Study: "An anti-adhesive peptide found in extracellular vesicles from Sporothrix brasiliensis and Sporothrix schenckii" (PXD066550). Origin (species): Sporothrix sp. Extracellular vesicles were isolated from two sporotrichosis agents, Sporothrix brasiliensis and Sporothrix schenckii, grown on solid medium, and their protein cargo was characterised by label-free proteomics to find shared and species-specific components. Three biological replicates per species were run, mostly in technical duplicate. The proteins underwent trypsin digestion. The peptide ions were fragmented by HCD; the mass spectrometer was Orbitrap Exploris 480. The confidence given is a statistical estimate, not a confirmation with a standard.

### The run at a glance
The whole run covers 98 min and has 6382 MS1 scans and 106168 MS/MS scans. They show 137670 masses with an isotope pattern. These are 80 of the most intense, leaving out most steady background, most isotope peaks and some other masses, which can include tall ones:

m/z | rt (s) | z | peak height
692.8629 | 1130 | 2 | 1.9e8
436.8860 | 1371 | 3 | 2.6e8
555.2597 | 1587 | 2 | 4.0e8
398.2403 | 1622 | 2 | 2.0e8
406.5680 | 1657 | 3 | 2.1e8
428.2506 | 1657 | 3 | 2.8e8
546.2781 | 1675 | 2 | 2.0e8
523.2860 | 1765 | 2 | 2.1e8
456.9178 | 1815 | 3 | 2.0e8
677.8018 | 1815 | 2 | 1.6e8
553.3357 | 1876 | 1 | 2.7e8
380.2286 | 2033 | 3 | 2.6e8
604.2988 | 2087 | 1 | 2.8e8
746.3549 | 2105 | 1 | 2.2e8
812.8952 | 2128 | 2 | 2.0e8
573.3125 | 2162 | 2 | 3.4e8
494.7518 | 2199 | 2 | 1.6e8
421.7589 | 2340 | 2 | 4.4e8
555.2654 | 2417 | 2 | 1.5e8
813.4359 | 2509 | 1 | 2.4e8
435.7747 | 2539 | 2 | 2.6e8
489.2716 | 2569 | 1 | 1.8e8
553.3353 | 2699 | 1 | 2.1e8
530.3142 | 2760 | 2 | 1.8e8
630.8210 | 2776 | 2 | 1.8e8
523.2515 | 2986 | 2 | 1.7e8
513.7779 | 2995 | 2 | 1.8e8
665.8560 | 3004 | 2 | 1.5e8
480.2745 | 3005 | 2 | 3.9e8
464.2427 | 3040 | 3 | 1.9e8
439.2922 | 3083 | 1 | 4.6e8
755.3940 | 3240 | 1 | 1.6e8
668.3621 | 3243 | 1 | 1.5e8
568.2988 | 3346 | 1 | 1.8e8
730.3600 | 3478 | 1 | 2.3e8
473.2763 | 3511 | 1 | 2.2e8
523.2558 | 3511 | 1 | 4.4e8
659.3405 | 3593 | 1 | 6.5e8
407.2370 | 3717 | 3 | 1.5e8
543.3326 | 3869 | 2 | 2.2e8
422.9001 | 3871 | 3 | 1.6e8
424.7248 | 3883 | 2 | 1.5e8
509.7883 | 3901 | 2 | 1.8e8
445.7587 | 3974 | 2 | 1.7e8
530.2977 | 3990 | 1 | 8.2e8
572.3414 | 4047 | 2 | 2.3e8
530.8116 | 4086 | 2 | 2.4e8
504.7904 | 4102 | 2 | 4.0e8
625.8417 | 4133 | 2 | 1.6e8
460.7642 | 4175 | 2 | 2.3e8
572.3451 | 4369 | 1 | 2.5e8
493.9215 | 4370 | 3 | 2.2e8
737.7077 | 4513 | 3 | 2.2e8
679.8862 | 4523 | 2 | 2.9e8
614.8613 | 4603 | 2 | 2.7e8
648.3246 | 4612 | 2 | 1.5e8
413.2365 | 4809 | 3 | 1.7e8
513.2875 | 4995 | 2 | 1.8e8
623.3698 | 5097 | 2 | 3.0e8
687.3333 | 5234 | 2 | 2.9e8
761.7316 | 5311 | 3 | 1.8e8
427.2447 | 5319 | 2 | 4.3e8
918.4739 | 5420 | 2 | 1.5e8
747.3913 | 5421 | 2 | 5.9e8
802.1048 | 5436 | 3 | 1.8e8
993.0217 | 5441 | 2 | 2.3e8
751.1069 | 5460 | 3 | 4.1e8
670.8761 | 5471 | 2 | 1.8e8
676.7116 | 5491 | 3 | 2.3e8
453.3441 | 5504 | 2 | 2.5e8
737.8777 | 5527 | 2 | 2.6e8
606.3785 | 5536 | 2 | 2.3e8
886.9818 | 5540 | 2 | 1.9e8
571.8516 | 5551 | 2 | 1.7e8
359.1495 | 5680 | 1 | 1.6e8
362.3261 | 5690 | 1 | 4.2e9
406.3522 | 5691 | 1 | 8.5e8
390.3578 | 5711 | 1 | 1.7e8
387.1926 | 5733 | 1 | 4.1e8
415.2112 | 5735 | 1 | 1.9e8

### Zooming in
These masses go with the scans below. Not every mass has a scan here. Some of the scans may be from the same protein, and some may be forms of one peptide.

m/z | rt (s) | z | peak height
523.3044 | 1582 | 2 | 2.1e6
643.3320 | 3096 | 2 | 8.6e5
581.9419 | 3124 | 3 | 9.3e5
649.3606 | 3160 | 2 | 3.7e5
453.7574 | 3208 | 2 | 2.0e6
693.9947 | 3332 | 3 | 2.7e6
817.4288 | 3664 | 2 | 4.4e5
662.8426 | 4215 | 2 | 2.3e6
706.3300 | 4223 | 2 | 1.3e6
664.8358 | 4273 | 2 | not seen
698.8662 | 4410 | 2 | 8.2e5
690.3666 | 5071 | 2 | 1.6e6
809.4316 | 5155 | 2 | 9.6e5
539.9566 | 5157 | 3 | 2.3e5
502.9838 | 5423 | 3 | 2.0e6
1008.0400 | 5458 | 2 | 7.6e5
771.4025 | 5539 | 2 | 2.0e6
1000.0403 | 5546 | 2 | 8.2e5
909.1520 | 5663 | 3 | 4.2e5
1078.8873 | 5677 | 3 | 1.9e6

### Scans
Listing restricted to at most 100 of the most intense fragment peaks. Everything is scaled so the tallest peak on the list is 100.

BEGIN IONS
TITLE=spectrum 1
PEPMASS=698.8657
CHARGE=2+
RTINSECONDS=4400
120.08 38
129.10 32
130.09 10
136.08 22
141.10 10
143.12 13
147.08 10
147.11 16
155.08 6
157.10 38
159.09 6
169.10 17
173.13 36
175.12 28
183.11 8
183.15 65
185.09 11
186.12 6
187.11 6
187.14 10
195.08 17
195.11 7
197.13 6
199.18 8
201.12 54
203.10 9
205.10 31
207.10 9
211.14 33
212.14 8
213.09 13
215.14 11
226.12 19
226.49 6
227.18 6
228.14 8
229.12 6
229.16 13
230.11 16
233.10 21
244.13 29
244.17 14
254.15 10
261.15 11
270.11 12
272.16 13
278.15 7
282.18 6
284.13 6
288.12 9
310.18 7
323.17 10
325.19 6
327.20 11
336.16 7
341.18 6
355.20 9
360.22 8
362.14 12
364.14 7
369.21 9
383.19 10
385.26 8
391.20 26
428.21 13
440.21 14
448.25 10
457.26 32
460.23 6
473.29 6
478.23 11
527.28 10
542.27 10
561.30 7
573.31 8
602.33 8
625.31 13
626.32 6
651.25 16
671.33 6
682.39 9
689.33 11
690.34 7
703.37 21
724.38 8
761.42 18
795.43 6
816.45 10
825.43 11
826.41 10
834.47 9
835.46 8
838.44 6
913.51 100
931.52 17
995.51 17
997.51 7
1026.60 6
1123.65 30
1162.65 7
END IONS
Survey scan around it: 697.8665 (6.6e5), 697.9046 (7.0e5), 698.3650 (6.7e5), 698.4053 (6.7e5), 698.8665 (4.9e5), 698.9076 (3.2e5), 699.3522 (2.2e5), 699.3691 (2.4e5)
Identified fragments:
147.11	y1 +K
391.20	y3 +PM[+15.9949]
478.23	y4 +S
625.31	y5 +F
724.38	y6 +V
825.43	y7 +T
995.51	y9 +GL
288.12	b3 +ETG
129.10	y1-H2O
130.09	y1-NH3
327.20	y3-CH4SO
460.23	y4-H2O
561.30	y5-CH4SO
761.42	y7-CH4SO
931.52	y9-CH4SO
213.09	b2-H2O
270.11	b3-H2O
383.19	b4-H2O
440.21	b5-H2O
203.10	a2
120.08	imm. F
Shortlist:
1. ETGLGLTVFSPM[+15.9949]K at M+1 (0.95)
Source protein: NADP-dependent oxidoreductase domain-containing protein (SEUCBS140593_004667, A0ABP0BQ70, Sporothrix eucalyptigena)

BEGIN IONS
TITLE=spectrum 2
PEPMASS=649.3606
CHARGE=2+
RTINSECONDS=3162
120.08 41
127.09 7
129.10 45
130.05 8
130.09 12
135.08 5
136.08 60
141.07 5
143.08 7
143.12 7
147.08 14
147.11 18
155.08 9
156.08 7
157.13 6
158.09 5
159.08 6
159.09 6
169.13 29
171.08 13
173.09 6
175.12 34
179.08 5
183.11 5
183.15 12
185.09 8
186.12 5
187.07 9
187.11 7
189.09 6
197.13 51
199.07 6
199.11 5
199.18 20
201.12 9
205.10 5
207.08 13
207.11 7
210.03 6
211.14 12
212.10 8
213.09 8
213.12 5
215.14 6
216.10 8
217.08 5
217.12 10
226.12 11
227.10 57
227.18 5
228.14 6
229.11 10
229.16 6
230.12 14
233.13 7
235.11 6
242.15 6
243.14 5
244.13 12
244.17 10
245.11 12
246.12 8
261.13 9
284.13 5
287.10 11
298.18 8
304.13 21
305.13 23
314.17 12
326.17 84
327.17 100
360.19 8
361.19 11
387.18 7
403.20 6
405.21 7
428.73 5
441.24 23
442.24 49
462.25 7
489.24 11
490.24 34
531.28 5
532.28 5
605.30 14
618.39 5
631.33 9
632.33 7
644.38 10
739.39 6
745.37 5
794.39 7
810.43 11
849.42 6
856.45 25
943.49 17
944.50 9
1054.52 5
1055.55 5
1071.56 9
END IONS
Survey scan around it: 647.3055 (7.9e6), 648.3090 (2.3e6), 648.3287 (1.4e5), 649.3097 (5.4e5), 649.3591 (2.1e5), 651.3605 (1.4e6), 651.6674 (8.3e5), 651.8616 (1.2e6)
Identified fragments:
175.12	y1 +R
531.28	y4 +EVQ
644.38	y5 +L
856.45	y7 +PD
428.73	y7(2+)
943.49	y8 +S
1071.56	y9 +Q
227.18	b2 +LL
158.09	y1-NH3
314.17	y5-NH3(2+)
1054.52	y9-NH3
199.18	a2
Shortlist:
1. LLQSPDLEVQR (0.80)
2. anything else (0.20)
Source protein: Vacuolar protein 8 (VAC8, A0ABP0BHJ2, Sporothrix eucalyptigena), if the peptide is right

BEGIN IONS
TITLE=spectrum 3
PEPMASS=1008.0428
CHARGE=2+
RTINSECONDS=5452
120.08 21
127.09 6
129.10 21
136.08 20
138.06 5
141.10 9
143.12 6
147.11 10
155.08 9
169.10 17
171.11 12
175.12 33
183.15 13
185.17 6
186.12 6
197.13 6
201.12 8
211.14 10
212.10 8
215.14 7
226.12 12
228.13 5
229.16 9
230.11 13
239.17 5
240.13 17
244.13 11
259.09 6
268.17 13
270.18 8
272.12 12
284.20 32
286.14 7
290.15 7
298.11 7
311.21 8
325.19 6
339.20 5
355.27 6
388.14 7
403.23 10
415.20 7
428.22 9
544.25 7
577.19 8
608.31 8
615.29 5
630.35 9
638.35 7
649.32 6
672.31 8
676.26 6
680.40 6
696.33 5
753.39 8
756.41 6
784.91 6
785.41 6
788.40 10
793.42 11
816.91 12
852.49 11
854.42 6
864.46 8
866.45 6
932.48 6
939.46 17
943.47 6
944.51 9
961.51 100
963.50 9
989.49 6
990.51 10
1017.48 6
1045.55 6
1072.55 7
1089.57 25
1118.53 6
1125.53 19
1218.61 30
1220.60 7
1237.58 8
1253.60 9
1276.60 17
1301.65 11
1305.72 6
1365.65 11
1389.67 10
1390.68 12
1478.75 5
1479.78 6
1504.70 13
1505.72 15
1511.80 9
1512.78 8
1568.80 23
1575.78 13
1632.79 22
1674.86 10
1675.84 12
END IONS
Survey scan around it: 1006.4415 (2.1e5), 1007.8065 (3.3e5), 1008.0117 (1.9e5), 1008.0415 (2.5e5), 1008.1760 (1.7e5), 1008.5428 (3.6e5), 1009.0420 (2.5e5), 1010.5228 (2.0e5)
Identified fragments:
175.12	y1 +R
290.15	y2 +D
403.23	y3 +I
630.35	y5 +NI
793.42	y6 +Y
864.46	y7 +A
961.51	y8 +P
1089.57	y9 +Q
1218.61	y10 +E
1365.65	y11 +M[+15.9949]
866.45	y15(2+)
171.11	b2 +LG
284.20	b3 +L
1072.55	y9-NH3
1301.65	y11-CH4SO
143.12	a2
268.17	int. IGP
136.08	imm. Y
Shortlist:
1. LGLIGPVM[+15.9949]EQPAYNIIDR (0.90)
Source protein: NADP-dependent oxidoreductase domain-containing protein (SEUCBS140593_004667, A0ABP0BQ70, Sporothrix eucalyptigena)

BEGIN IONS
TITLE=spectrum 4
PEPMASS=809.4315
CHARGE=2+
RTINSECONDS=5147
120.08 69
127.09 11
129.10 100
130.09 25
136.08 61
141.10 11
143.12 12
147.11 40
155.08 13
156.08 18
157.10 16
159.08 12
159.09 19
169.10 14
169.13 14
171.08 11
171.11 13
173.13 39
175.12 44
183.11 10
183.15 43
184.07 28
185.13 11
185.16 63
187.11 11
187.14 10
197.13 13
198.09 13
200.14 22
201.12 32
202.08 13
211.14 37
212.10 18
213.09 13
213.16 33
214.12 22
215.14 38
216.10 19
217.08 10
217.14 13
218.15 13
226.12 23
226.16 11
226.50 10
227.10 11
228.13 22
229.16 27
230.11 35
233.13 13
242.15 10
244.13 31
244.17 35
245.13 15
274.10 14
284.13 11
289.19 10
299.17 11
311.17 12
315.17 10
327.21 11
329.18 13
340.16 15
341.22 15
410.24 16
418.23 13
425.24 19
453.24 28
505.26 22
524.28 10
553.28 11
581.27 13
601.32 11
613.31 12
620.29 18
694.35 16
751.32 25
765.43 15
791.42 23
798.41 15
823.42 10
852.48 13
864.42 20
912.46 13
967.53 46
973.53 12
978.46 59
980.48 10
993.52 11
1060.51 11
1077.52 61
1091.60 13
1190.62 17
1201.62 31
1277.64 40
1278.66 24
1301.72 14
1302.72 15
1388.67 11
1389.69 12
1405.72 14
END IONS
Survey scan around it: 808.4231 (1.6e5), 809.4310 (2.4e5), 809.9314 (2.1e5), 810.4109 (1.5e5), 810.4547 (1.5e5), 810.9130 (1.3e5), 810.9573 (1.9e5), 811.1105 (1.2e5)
Identified fragments:
147.11	y1 +K
244.17	y2 +P
418.23	y4 +SS
505.26	y5 +S
620.29	y6 +D
751.32	y7 +M
864.42	y8 +L
978.46	y9 +N
1077.52	y10 +V
1190.62	y11 +L
1277.64	y12 +S
1405.72	y13 +Q
213.16	b2 +LV
341.22	b3 +Q
129.10	y1-H2O
130.09	y1-NH3
226.16	y2-H2O
1060.51	y10-NH3
1388.67	y13-NH3
694.35	y13-H2O(2+)
410.24	b4-H2O
185.16	a2
311.17	int. QSL-H2O
315.17	int. VQS
327.21	int. LVN
329.18	int. QSL
Shortlist:
1. LVQSLVNLMDSSSPK (0.99)
Source protein: Vacuolar protein 8 (VAC8, A0ABP0BHJ2, Sporothrix eucalyptigena)

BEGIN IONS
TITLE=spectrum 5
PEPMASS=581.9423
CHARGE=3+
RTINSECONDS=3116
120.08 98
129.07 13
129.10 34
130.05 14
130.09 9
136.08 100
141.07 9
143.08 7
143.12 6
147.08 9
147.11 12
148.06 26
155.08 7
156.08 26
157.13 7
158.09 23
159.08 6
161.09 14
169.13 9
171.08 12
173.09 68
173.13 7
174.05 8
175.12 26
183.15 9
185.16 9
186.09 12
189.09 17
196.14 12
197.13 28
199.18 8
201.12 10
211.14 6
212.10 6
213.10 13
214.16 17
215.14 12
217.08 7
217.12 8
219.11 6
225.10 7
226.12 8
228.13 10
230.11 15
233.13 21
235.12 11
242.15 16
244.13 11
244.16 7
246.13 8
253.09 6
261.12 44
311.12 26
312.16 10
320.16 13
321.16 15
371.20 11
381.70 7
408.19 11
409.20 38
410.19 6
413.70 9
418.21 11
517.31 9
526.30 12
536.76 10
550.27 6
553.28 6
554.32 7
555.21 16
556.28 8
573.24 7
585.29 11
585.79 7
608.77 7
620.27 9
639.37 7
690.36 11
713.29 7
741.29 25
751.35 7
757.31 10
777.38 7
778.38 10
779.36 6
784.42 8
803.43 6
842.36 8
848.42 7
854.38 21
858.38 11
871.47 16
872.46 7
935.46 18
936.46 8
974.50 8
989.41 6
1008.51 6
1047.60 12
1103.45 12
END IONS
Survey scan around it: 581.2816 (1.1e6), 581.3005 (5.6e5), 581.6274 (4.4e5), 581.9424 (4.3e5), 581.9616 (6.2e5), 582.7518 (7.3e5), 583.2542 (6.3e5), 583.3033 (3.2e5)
Identified fragments:
175.12	y1 +R
418.21	y3 +EN
620.27	y5 +SD
757.31	y6 +H
858.38	y7 +T
989.41	y8 +M
1103.45	y9 +N
608.77	y10(2+) +L
186.09	b2 +NA
158.09	a2
Shortlist:
1. NATGALLNMTHSDENR (0.90)
Source protein: Vacuolar protein 8 (VAC8, A0ABP0BHJ2, Sporothrix eucalyptigena)

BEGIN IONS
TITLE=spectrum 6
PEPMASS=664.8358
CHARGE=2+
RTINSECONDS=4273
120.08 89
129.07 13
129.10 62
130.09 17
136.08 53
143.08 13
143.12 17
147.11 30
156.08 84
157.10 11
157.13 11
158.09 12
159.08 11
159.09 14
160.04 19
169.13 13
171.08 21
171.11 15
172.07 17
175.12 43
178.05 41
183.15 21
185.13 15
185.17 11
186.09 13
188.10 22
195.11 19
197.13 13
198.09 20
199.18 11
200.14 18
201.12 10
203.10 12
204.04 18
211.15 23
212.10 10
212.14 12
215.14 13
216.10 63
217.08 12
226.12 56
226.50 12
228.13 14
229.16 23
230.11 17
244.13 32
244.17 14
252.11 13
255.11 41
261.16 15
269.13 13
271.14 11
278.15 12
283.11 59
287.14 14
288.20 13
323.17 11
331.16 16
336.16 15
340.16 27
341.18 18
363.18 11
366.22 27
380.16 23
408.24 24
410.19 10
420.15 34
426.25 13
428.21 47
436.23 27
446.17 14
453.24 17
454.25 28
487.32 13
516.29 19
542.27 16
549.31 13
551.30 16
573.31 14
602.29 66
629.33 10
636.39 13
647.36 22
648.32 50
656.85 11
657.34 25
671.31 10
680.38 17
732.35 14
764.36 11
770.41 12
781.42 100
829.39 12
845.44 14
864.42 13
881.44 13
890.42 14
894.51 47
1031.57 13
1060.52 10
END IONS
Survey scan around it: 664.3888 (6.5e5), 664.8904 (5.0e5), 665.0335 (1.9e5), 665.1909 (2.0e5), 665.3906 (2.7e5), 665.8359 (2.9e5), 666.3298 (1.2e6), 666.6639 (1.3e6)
Identified fragments:
147.11	y1 +K
244.17	y2 +P
657.34	y6
770.41	y7 +L
204.04	b1 +[+43.0058]-C[+57.0215]
446.17	b3 +LE
129.10	y1-H2O
130.09	y1-NH3
Shortlist:
1. [+43.0058]-C[+57.0215]LELLGQNNPK (0.40)
2. anything else (0.60)
Source protein: Vacuolar protein 8 (VAC8, A0ABP0BHJ2, Sporothrix eucalyptigena), if the peptide is right

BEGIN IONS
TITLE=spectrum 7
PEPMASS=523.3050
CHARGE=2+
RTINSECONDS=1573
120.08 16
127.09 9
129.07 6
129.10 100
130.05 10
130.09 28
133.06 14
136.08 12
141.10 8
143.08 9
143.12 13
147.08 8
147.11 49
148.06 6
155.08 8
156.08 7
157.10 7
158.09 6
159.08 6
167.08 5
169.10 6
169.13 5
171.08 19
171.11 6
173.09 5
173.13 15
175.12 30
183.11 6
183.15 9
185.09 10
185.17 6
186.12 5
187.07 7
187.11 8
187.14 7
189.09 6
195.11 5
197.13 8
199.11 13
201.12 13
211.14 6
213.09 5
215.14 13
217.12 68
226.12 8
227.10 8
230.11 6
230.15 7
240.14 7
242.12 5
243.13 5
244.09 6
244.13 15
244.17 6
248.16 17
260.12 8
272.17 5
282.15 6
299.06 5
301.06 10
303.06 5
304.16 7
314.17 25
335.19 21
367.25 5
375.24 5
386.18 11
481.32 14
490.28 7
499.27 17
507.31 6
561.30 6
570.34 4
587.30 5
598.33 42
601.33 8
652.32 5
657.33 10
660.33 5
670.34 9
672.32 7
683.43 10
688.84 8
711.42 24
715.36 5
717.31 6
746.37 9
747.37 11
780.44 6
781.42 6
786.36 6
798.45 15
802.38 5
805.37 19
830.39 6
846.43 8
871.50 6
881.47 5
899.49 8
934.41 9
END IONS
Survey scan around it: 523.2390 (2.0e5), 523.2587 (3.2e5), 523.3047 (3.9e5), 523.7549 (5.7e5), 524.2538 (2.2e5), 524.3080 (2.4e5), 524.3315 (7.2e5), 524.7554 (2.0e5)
Identified fragments:
147.11	y1 +K
248.16	y2 +T
335.19	y3 +S
386.18	b3 +RND
499.27	b4 +L
598.33	b5 +V
711.42	b6 +I
798.45	b7 +S
899.49	b8 +T
129.10	y1-H2O
130.09	y1-NH3
230.15	y2-H2O
871.50	y8-H2O
780.44	b7-H2O
781.42	b7-NH3
881.47	b8-H2O
570.34	a5
Shortlist:
1. RNDLVISTK (0.95)
Source protein: NADP-dependent oxidoreductase domain-containing protein (SEUCBS140593_004667, A0ABP0BQ70, Sporothrix eucalyptigena)

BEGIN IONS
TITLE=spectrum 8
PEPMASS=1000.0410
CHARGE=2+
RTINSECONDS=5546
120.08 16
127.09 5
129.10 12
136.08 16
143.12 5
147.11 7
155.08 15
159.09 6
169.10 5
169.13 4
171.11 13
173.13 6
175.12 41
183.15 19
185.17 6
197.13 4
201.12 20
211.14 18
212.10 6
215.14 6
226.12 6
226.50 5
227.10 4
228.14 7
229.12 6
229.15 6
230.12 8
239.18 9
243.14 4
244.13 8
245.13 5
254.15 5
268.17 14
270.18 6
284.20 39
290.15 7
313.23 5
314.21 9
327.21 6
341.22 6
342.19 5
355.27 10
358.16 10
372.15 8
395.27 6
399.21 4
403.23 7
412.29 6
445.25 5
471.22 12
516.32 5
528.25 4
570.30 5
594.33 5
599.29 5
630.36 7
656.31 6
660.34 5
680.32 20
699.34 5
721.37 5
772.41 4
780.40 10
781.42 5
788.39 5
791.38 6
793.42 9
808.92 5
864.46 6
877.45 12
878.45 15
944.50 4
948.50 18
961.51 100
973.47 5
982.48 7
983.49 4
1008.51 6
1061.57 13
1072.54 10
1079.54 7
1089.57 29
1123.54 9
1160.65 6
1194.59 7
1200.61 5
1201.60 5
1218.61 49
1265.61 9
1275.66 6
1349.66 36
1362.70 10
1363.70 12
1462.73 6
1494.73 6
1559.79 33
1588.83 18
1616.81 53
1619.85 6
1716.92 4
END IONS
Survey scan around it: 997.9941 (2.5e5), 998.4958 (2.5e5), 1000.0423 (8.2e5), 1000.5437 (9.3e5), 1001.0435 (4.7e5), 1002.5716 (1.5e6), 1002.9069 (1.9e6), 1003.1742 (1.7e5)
Compared with scan 3, this peptide measures about 16.00 Da lighter. Shared peaks include that scan's y2, y3, y5, y6, y7, y8, y9 and y10. Moved by the same mass: scan 3's y11 to 1349.66.
Identified fragments:
175.12	y1 +R
290.15	y2 +D
403.23	y3 +I
516.32	y4 +I
630.36	y5 +N
793.42	y6 +Y
864.46	y7 +A
961.51	y8 +P
1089.57	y9 +Q
1218.61	y10 +E
1349.66	y11 +M
171.11	b2 +LG
284.20	b3 +L
1072.54	y9-NH3
143.12	a2
254.15	int. GPV
268.17	int. IGP
136.08	imm. Y
Shortlist:
1. LGLIGPVMEQPAYNIIDR (0.99)
Source protein: NADP-dependent oxidoreductase domain-containing protein (SEUCBS140593_004667, A0ABP0BQ70, Sporothrix eucalyptigena)

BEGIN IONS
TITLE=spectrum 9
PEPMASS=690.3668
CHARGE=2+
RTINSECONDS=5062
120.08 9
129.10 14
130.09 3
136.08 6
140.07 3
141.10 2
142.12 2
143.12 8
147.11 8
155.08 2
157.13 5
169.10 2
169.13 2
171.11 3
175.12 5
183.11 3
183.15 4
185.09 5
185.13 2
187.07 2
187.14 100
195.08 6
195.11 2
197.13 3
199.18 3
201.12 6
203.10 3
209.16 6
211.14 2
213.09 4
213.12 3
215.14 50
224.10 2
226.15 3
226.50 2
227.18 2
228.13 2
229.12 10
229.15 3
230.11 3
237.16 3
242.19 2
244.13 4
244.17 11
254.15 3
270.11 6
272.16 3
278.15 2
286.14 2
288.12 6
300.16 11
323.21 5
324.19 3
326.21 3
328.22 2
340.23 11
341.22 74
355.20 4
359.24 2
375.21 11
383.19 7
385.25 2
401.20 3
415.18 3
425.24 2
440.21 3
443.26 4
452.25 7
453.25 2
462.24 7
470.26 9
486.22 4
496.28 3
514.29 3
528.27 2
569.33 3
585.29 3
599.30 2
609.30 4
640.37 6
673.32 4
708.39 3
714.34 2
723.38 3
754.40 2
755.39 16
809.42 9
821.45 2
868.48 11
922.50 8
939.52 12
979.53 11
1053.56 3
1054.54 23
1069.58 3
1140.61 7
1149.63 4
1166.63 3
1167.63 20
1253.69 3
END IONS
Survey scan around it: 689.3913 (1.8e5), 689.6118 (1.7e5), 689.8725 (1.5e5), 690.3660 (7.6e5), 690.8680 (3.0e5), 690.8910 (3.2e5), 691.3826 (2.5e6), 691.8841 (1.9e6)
Identified fragments:
147.11	y1 +K
278.15	y2 +M
375.21	y3 +P
462.24	y4 +S
609.30	y5 +F
708.39	y6 +V
809.42	y7 +T
922.50	y8 +L
979.53	y9 +G
1149.63	y11 +GL
288.12	b3 +ETG
401.20	b4 +L
129.10	y1-H2O
130.09	y1-NH3
453.25	y8-NH3(2+)
213.09	b2-H2O
270.11	b3-H2O
383.19	b4-H2O
440.21	b5-H2O
203.10	a2
120.08	imm. F
Shortlist:
1. ETGLGLTVFSPMK (0.99)
Source protein: NADP-dependent oxidoreductase domain-containing protein (SEUCBS140593_004667, A0ABP0BQ70, Sporothrix eucalyptigena)

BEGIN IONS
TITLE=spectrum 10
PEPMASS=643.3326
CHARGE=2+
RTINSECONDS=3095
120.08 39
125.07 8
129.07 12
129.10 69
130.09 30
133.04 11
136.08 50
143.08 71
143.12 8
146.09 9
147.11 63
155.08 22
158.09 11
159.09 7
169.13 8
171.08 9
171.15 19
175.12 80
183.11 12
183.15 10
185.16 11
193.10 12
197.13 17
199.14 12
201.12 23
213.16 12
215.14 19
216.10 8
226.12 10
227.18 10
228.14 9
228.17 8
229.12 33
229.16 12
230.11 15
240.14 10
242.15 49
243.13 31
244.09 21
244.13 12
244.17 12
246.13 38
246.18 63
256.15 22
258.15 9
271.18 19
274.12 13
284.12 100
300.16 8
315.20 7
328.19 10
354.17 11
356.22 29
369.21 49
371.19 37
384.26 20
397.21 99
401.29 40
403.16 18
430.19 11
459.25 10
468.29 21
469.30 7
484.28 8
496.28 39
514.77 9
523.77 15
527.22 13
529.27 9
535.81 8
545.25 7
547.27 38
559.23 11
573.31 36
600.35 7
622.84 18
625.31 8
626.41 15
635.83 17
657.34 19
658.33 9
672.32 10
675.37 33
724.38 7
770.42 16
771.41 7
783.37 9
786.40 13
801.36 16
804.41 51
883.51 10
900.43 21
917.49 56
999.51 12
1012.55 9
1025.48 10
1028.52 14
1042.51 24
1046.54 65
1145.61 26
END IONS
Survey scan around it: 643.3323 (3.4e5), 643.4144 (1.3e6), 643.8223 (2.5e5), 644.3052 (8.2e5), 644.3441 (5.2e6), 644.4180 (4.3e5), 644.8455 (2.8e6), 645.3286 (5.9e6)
Identified fragments:
147.11	y1 +K
244.17	y2 +P
657.34	y6
770.42	y7 +L
883.51	y8 +L
1012.55	y9 +E
274.12	b2 +C[+57.0215]L
403.16	b3 +E
1042.51	b9
129.10	y1-H2O
130.09	y1-NH3
1025.48	b9-NH3
133.04	a1
246.13	a2
Shortlist:
1. C[+57.0215]LELLGQNNPK (0.85)
2. anything else (0.15)
Source protein: Vacuolar protein 8 (VAC8, A0ABP0BHJ2, Sporothrix eucalyptigena)

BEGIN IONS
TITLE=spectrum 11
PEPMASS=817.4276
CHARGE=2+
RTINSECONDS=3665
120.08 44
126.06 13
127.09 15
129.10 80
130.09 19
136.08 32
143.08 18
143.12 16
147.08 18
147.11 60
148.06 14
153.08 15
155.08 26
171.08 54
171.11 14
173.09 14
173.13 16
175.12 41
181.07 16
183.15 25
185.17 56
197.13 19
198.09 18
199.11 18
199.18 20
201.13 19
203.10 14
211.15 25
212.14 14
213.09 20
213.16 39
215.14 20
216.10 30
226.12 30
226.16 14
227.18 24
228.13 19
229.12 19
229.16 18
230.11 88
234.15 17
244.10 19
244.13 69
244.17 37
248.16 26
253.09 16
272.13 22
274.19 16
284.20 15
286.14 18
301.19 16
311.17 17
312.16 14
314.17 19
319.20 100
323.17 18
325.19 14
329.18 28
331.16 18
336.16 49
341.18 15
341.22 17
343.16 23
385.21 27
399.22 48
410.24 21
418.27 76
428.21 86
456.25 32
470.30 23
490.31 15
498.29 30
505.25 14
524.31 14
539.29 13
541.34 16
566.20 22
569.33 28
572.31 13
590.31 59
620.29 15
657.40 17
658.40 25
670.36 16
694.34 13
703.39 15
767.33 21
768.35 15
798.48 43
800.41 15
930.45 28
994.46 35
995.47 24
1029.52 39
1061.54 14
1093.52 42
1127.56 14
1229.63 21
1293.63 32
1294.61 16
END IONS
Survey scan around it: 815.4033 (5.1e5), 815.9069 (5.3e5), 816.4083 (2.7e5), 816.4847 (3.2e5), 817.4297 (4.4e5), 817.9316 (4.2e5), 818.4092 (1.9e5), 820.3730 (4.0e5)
Relative to scan 4, the neutral mass is about 15.99 Da heavier. Shared peaks include that scan's b2, b3, y1, y2, y5 and y6. Moved by the same mass: scan 4's y9 to 994.46, y10 to 1093.52, y12 to 1293.63.
Identified fragments:
147.11	y1 +K
244.17	y2 +P
505.25	y5 +SSS
620.29	y6 +D
767.33	y7 +M[+15.9949]
994.46	y9 +NL
1093.52	y10 +V
1293.63	y12 +SL
213.16	b2 +LV
341.22	b3 +Q
541.34	b5 +SL
129.10	y1-H2O
130.09	y1-NH3
226.16	y2-H2O
314.17	y3-NH3
930.45	y9-CH4SO
1029.52	y10-CH4SO
1229.63	y12-CH4SO
410.24	b4-H2O
524.31	b5-NH3
185.17	a2
Shortlist:
1. LVQSLVNLM[+15.9949]DSSSPK (0.99)
Source protein: Vacuolar protein 8 (VAC8, A0ABP0BHJ2, Sporothrix eucalyptigena)

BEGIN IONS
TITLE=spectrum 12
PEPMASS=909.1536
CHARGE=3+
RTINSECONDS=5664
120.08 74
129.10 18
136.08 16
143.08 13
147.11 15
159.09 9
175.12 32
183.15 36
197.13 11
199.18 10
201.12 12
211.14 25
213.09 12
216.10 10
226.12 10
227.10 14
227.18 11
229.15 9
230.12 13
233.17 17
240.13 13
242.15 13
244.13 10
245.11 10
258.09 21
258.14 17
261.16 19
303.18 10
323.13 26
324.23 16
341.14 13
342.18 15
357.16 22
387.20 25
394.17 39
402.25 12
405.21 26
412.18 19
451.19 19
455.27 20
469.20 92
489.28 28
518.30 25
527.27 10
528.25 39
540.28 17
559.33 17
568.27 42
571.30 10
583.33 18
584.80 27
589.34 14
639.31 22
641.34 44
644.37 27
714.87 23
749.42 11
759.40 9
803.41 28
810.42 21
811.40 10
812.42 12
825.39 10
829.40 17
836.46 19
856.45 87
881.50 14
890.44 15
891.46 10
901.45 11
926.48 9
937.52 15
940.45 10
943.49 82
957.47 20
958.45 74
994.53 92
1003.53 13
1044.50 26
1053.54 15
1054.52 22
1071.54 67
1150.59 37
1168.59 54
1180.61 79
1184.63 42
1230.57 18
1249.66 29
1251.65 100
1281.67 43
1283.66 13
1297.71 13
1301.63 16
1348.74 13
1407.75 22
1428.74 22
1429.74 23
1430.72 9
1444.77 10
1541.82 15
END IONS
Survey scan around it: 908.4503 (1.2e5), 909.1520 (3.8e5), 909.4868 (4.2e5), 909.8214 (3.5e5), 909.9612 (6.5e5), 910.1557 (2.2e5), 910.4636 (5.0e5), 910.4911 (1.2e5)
Identified fragments:
175.12	y1 +R
303.18	y2 +Q
402.25	y3 +V
644.37	y5 +LE
759.40	y6 +D
856.45	y7 +P
943.49	y8 +S
1071.54	y9 +Q
1184.63	y10 +L
1297.71	y11 +L
1444.77	y12 +F
829.40	b7
958.45	b8 +E
528.25	b9(2+) +P
1168.59	b10 +I
584.80	b10(2+)
1281.67	b11 +L
641.34	b11(2+)
1428.74	b12 +F
714.87	b12(2+)
1541.82	b13 +L
1053.54	y9-H2O
1054.52	y9-NH3
527.27	y9-H2O(2+)
811.40	b7-H2O
201.12	a2
324.23	int. PIL
120.08	imm. F
1429.74	b12+i
Shortlist:
1. EVDRDTLEPILFLLQSPDLEVQR (0.99)
Source protein: Vacuolar protein 8 (VAC8, A0ABP0BHJ2, Sporothrix eucalyptigena)
Likely interfering peptide: AAAPC[+57.0215]VVFLDELDSIAK, 2+, precursor 909.96. Ions: b2 143.08, y1 147.11, y8 890.44, y9 1003.53, y11 1249.66, y12 1348.74

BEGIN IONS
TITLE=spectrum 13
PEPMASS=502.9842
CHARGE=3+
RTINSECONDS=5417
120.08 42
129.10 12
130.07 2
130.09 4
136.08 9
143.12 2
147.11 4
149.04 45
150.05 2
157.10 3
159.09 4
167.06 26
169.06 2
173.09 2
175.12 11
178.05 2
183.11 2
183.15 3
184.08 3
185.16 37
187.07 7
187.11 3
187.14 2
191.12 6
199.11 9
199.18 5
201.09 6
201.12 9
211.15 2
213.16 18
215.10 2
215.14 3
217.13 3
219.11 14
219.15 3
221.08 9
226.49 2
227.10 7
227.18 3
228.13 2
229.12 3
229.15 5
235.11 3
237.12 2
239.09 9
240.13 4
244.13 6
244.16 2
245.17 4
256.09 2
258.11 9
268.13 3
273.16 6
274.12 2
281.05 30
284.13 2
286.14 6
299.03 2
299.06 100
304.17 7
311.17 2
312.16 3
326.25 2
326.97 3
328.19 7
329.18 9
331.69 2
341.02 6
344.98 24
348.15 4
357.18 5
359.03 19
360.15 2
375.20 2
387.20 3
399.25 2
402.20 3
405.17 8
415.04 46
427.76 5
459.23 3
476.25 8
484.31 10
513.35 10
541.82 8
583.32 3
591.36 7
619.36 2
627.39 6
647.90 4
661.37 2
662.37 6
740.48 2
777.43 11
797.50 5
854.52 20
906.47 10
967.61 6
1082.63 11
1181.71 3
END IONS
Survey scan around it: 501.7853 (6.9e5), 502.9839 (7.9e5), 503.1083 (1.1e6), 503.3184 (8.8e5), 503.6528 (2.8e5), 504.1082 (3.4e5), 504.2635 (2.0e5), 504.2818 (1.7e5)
Identified fragments:
175.12	y1 +R
513.35	y4 +PLK
627.39	y5 +N
740.48	y6 +L
797.50	y7 +G
399.25	y7(2+)
854.52	y8 +G
427.76	y8(2+)
967.61	y9 +L
484.31	y9(2+)
1082.63	y10 +D
541.82	y10(2+)
1181.71	y11 +V
591.36	y11(2+)
647.90	y12(2+) +I
213.16	b2 +VL
326.25	b3 +I
185.16	a2
Shortlist:
1. VLIVDLGGLNPLKR (0.99)
Source protein: Vacuolar protein 8 (VAC8, A0ABP0BHJ2, Sporothrix eucalyptigena)

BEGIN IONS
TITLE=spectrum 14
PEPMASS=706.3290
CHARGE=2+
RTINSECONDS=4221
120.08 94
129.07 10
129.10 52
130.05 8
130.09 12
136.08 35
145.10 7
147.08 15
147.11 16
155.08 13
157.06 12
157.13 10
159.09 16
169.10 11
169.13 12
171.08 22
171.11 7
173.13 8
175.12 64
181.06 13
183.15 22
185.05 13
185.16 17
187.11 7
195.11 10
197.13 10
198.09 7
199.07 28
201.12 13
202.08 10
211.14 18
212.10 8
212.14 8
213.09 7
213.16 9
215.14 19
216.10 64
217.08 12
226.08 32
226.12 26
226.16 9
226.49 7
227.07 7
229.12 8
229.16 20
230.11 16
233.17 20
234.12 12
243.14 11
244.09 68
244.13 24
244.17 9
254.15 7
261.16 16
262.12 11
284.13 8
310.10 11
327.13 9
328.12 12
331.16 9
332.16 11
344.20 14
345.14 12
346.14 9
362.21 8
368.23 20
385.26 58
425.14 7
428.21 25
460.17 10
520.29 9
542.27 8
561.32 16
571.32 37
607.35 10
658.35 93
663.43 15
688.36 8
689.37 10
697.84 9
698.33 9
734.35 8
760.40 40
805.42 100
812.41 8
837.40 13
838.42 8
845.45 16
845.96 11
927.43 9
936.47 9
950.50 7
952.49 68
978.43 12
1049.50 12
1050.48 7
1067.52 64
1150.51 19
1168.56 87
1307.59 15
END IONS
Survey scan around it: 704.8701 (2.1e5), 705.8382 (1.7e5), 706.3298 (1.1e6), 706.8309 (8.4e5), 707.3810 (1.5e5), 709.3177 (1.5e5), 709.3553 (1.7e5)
Identified fragments:
175.12	y1 +R
385.26	y3 +PL
571.32	y5 +GE
658.35	y6 +S
805.42	y7 +F
952.49	y8 +F
1067.52	y9 +D
1168.56	y10 +T
244.09	b2 +NE
345.14	b3 +T
460.17	b4 +D
368.23	y3-NH3
1049.50	y9-H2O
1050.48	y9-NH3
226.08	b2-H2O
227.07	b2-NH3
327.13	b3-H2O
328.12	b3-NH3
216.10	a2
183.15	int. PL-CO
199.07	int. TD-H2O
211.14	int. PL
217.08	int. TD
284.13	int. GEP
120.08	imm. F
Shortlist:
1. NETDFFSGEPLR (0.99)
Source protein: Vacuolar protein 8 (VAC8, A0ABP0BHJ2, Sporothrix eucalyptigena)

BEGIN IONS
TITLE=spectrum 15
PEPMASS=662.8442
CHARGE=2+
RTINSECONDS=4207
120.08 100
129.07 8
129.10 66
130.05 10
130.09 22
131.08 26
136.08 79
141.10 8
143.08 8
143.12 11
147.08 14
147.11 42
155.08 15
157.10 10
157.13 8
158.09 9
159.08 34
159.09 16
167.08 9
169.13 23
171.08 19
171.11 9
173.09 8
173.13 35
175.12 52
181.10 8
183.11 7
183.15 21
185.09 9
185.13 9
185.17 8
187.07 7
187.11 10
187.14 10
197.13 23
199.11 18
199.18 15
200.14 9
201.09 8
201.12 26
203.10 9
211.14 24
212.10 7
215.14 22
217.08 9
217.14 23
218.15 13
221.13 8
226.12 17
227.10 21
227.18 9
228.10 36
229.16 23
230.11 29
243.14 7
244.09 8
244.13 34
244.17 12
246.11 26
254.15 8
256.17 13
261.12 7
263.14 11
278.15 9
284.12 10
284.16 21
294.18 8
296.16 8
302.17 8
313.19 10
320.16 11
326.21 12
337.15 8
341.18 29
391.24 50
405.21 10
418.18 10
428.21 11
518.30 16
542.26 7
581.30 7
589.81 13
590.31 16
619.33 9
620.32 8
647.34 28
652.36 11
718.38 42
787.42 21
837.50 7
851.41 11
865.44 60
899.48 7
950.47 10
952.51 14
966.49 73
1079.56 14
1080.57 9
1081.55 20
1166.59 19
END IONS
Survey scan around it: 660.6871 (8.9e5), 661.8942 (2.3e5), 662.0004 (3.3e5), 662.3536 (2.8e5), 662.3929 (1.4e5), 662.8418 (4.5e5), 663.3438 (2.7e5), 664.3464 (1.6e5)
Identified fragments:
175.12	y1 +R
405.21	y3 +TE
518.30	y4 +I
647.34	y5 +E
718.38	y6 +A
865.44	y7 +F
966.49	y8 +T
1166.59	y10 +SL
619.33	y11(2+) +A
159.08	b2 +SA
246.11	b3 +S
158.09	y1-NH3
228.10	b3-H2O
341.18	b4-H2O
131.08	a2
284.16	int. SLT-H2O
302.17	int. SLT
320.16	int. TFA
120.08	imm. F
Shortlist:
1. SASLTFAEITER (0.99)
Source protein: Vacuolar protein 8 (VAC8, A0ABP0BHJ2, Sporothrix eucalyptigena)

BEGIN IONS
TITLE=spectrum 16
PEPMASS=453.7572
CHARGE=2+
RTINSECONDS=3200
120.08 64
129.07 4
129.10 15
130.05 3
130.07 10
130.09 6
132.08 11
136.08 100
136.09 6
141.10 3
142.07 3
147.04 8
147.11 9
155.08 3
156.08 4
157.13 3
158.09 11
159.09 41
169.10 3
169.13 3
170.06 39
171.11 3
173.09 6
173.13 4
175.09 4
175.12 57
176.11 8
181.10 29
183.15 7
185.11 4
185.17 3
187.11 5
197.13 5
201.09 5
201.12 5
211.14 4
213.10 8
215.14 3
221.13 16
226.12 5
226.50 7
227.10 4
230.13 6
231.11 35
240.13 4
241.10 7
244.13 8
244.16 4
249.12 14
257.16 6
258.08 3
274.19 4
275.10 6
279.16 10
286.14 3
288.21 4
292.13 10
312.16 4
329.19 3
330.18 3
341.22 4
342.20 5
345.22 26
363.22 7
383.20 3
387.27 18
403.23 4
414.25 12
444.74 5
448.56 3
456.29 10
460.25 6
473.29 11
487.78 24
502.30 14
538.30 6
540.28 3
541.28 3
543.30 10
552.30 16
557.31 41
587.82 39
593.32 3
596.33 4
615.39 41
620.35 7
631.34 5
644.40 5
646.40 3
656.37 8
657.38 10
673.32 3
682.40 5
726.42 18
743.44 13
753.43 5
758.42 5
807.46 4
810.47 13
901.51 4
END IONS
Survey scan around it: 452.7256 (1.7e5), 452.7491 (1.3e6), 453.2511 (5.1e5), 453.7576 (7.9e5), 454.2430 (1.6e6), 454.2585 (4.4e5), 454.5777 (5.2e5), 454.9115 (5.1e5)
Identified fragments:
175.12	y1 +R
274.19	y2 +V
387.27	y3 +I
502.30	y4 +D
615.39	y5 +L
743.44	y6 +Q
292.13	b2 +YQ
158.09	y1-NH3
257.16	y2-NH3
726.42	y6-NH3
363.22	y6-H2O(2+)
275.10	b2-NH3
444.74	parent-H2O(2+)
342.20	int. LDI
136.08	imm. Y
Shortlist:
1. YQLDIVR (0.99)
Source protein: Vacuolar protein 8 (VAC8, A0ABP0BHJ2, Sporothrix eucalyptigena)

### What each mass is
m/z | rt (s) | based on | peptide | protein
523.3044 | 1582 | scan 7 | RNDLVISTK | NADP-dependent oxidoreductase domain-containing protein (A0ABP0BQ70)
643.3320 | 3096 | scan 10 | C[+57.0215]LELLGQNNPK | VAC8
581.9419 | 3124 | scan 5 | NATGALLNMTHSDENR | VAC8
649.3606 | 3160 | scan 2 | LLQSPDLEVQR (uncertain) | VAC8, if the peptide is right
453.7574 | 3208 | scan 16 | YQLDIVR | VAC8
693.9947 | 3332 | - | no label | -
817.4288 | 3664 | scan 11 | LVQSLVNLM[+15.9949]DSSSPK | VAC8
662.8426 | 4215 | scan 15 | SASLTFAEITER | VAC8
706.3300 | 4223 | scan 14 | NETDFFSGEPLR | VAC8
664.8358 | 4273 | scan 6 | [+43.0058]-C[+57.0215]LELLGQNNPK (only a guess) | VAC8, if the peptide is right
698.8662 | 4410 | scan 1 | ETGLGLTVFSPM[+15.9949]K at M+1 | NADP-dependent oxidoreductase domain-containing protein (A0ABP0BQ70)
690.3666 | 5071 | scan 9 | ETGLGLTVFSPMK | NADP-dependent oxidoreductase domain-containing protein (A0ABP0BQ70)
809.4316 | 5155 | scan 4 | LVQSLVNLMDSSSPK | VAC8
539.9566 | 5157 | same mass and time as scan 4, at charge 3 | LVQSLVNLMDSSSPK | VAC8
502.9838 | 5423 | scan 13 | VLIVDLGGLNPLKR | VAC8
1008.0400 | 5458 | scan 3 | LGLIGPVM[+15.9949]EQPAYNIIDR | NADP-dependent oxidoreductase domain-containing protein (A0ABP0BQ70)
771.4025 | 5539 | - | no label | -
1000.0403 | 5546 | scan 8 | LGLIGPVMEQPAYNIIDR | NADP-dependent oxidoreductase domain-containing protein (A0ABP0BQ70)
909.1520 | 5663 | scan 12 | EVDRDTLEPILFLLQSPDLEVQR | VAC8
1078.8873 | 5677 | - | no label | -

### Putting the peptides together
- Scans 1, 3, 7, 8 and 9: 3 peptides of NADP-dependent oxidoreductase domain-containing protein (SEUCBS140593_004667, A0ABP0BQ70, Sporothrix eucalyptigena). These scans cover residues 78-86, 177-194 and 207-219 of its 341 residues.
- Scans 4, 5, 10, 11, 12, 13, 14, 15 and 16: 8 peptides of Vacuolar protein 8 (VAC8, A0ABP0BHJ2, Sporothrix eucalyptigena). These scans cover residues 41-52, 68-79, 83-105, 122-135, 188-203, 254-268, 286-292 and 544-554 of its 559 residues. Scans 2 and 6 may belong here too.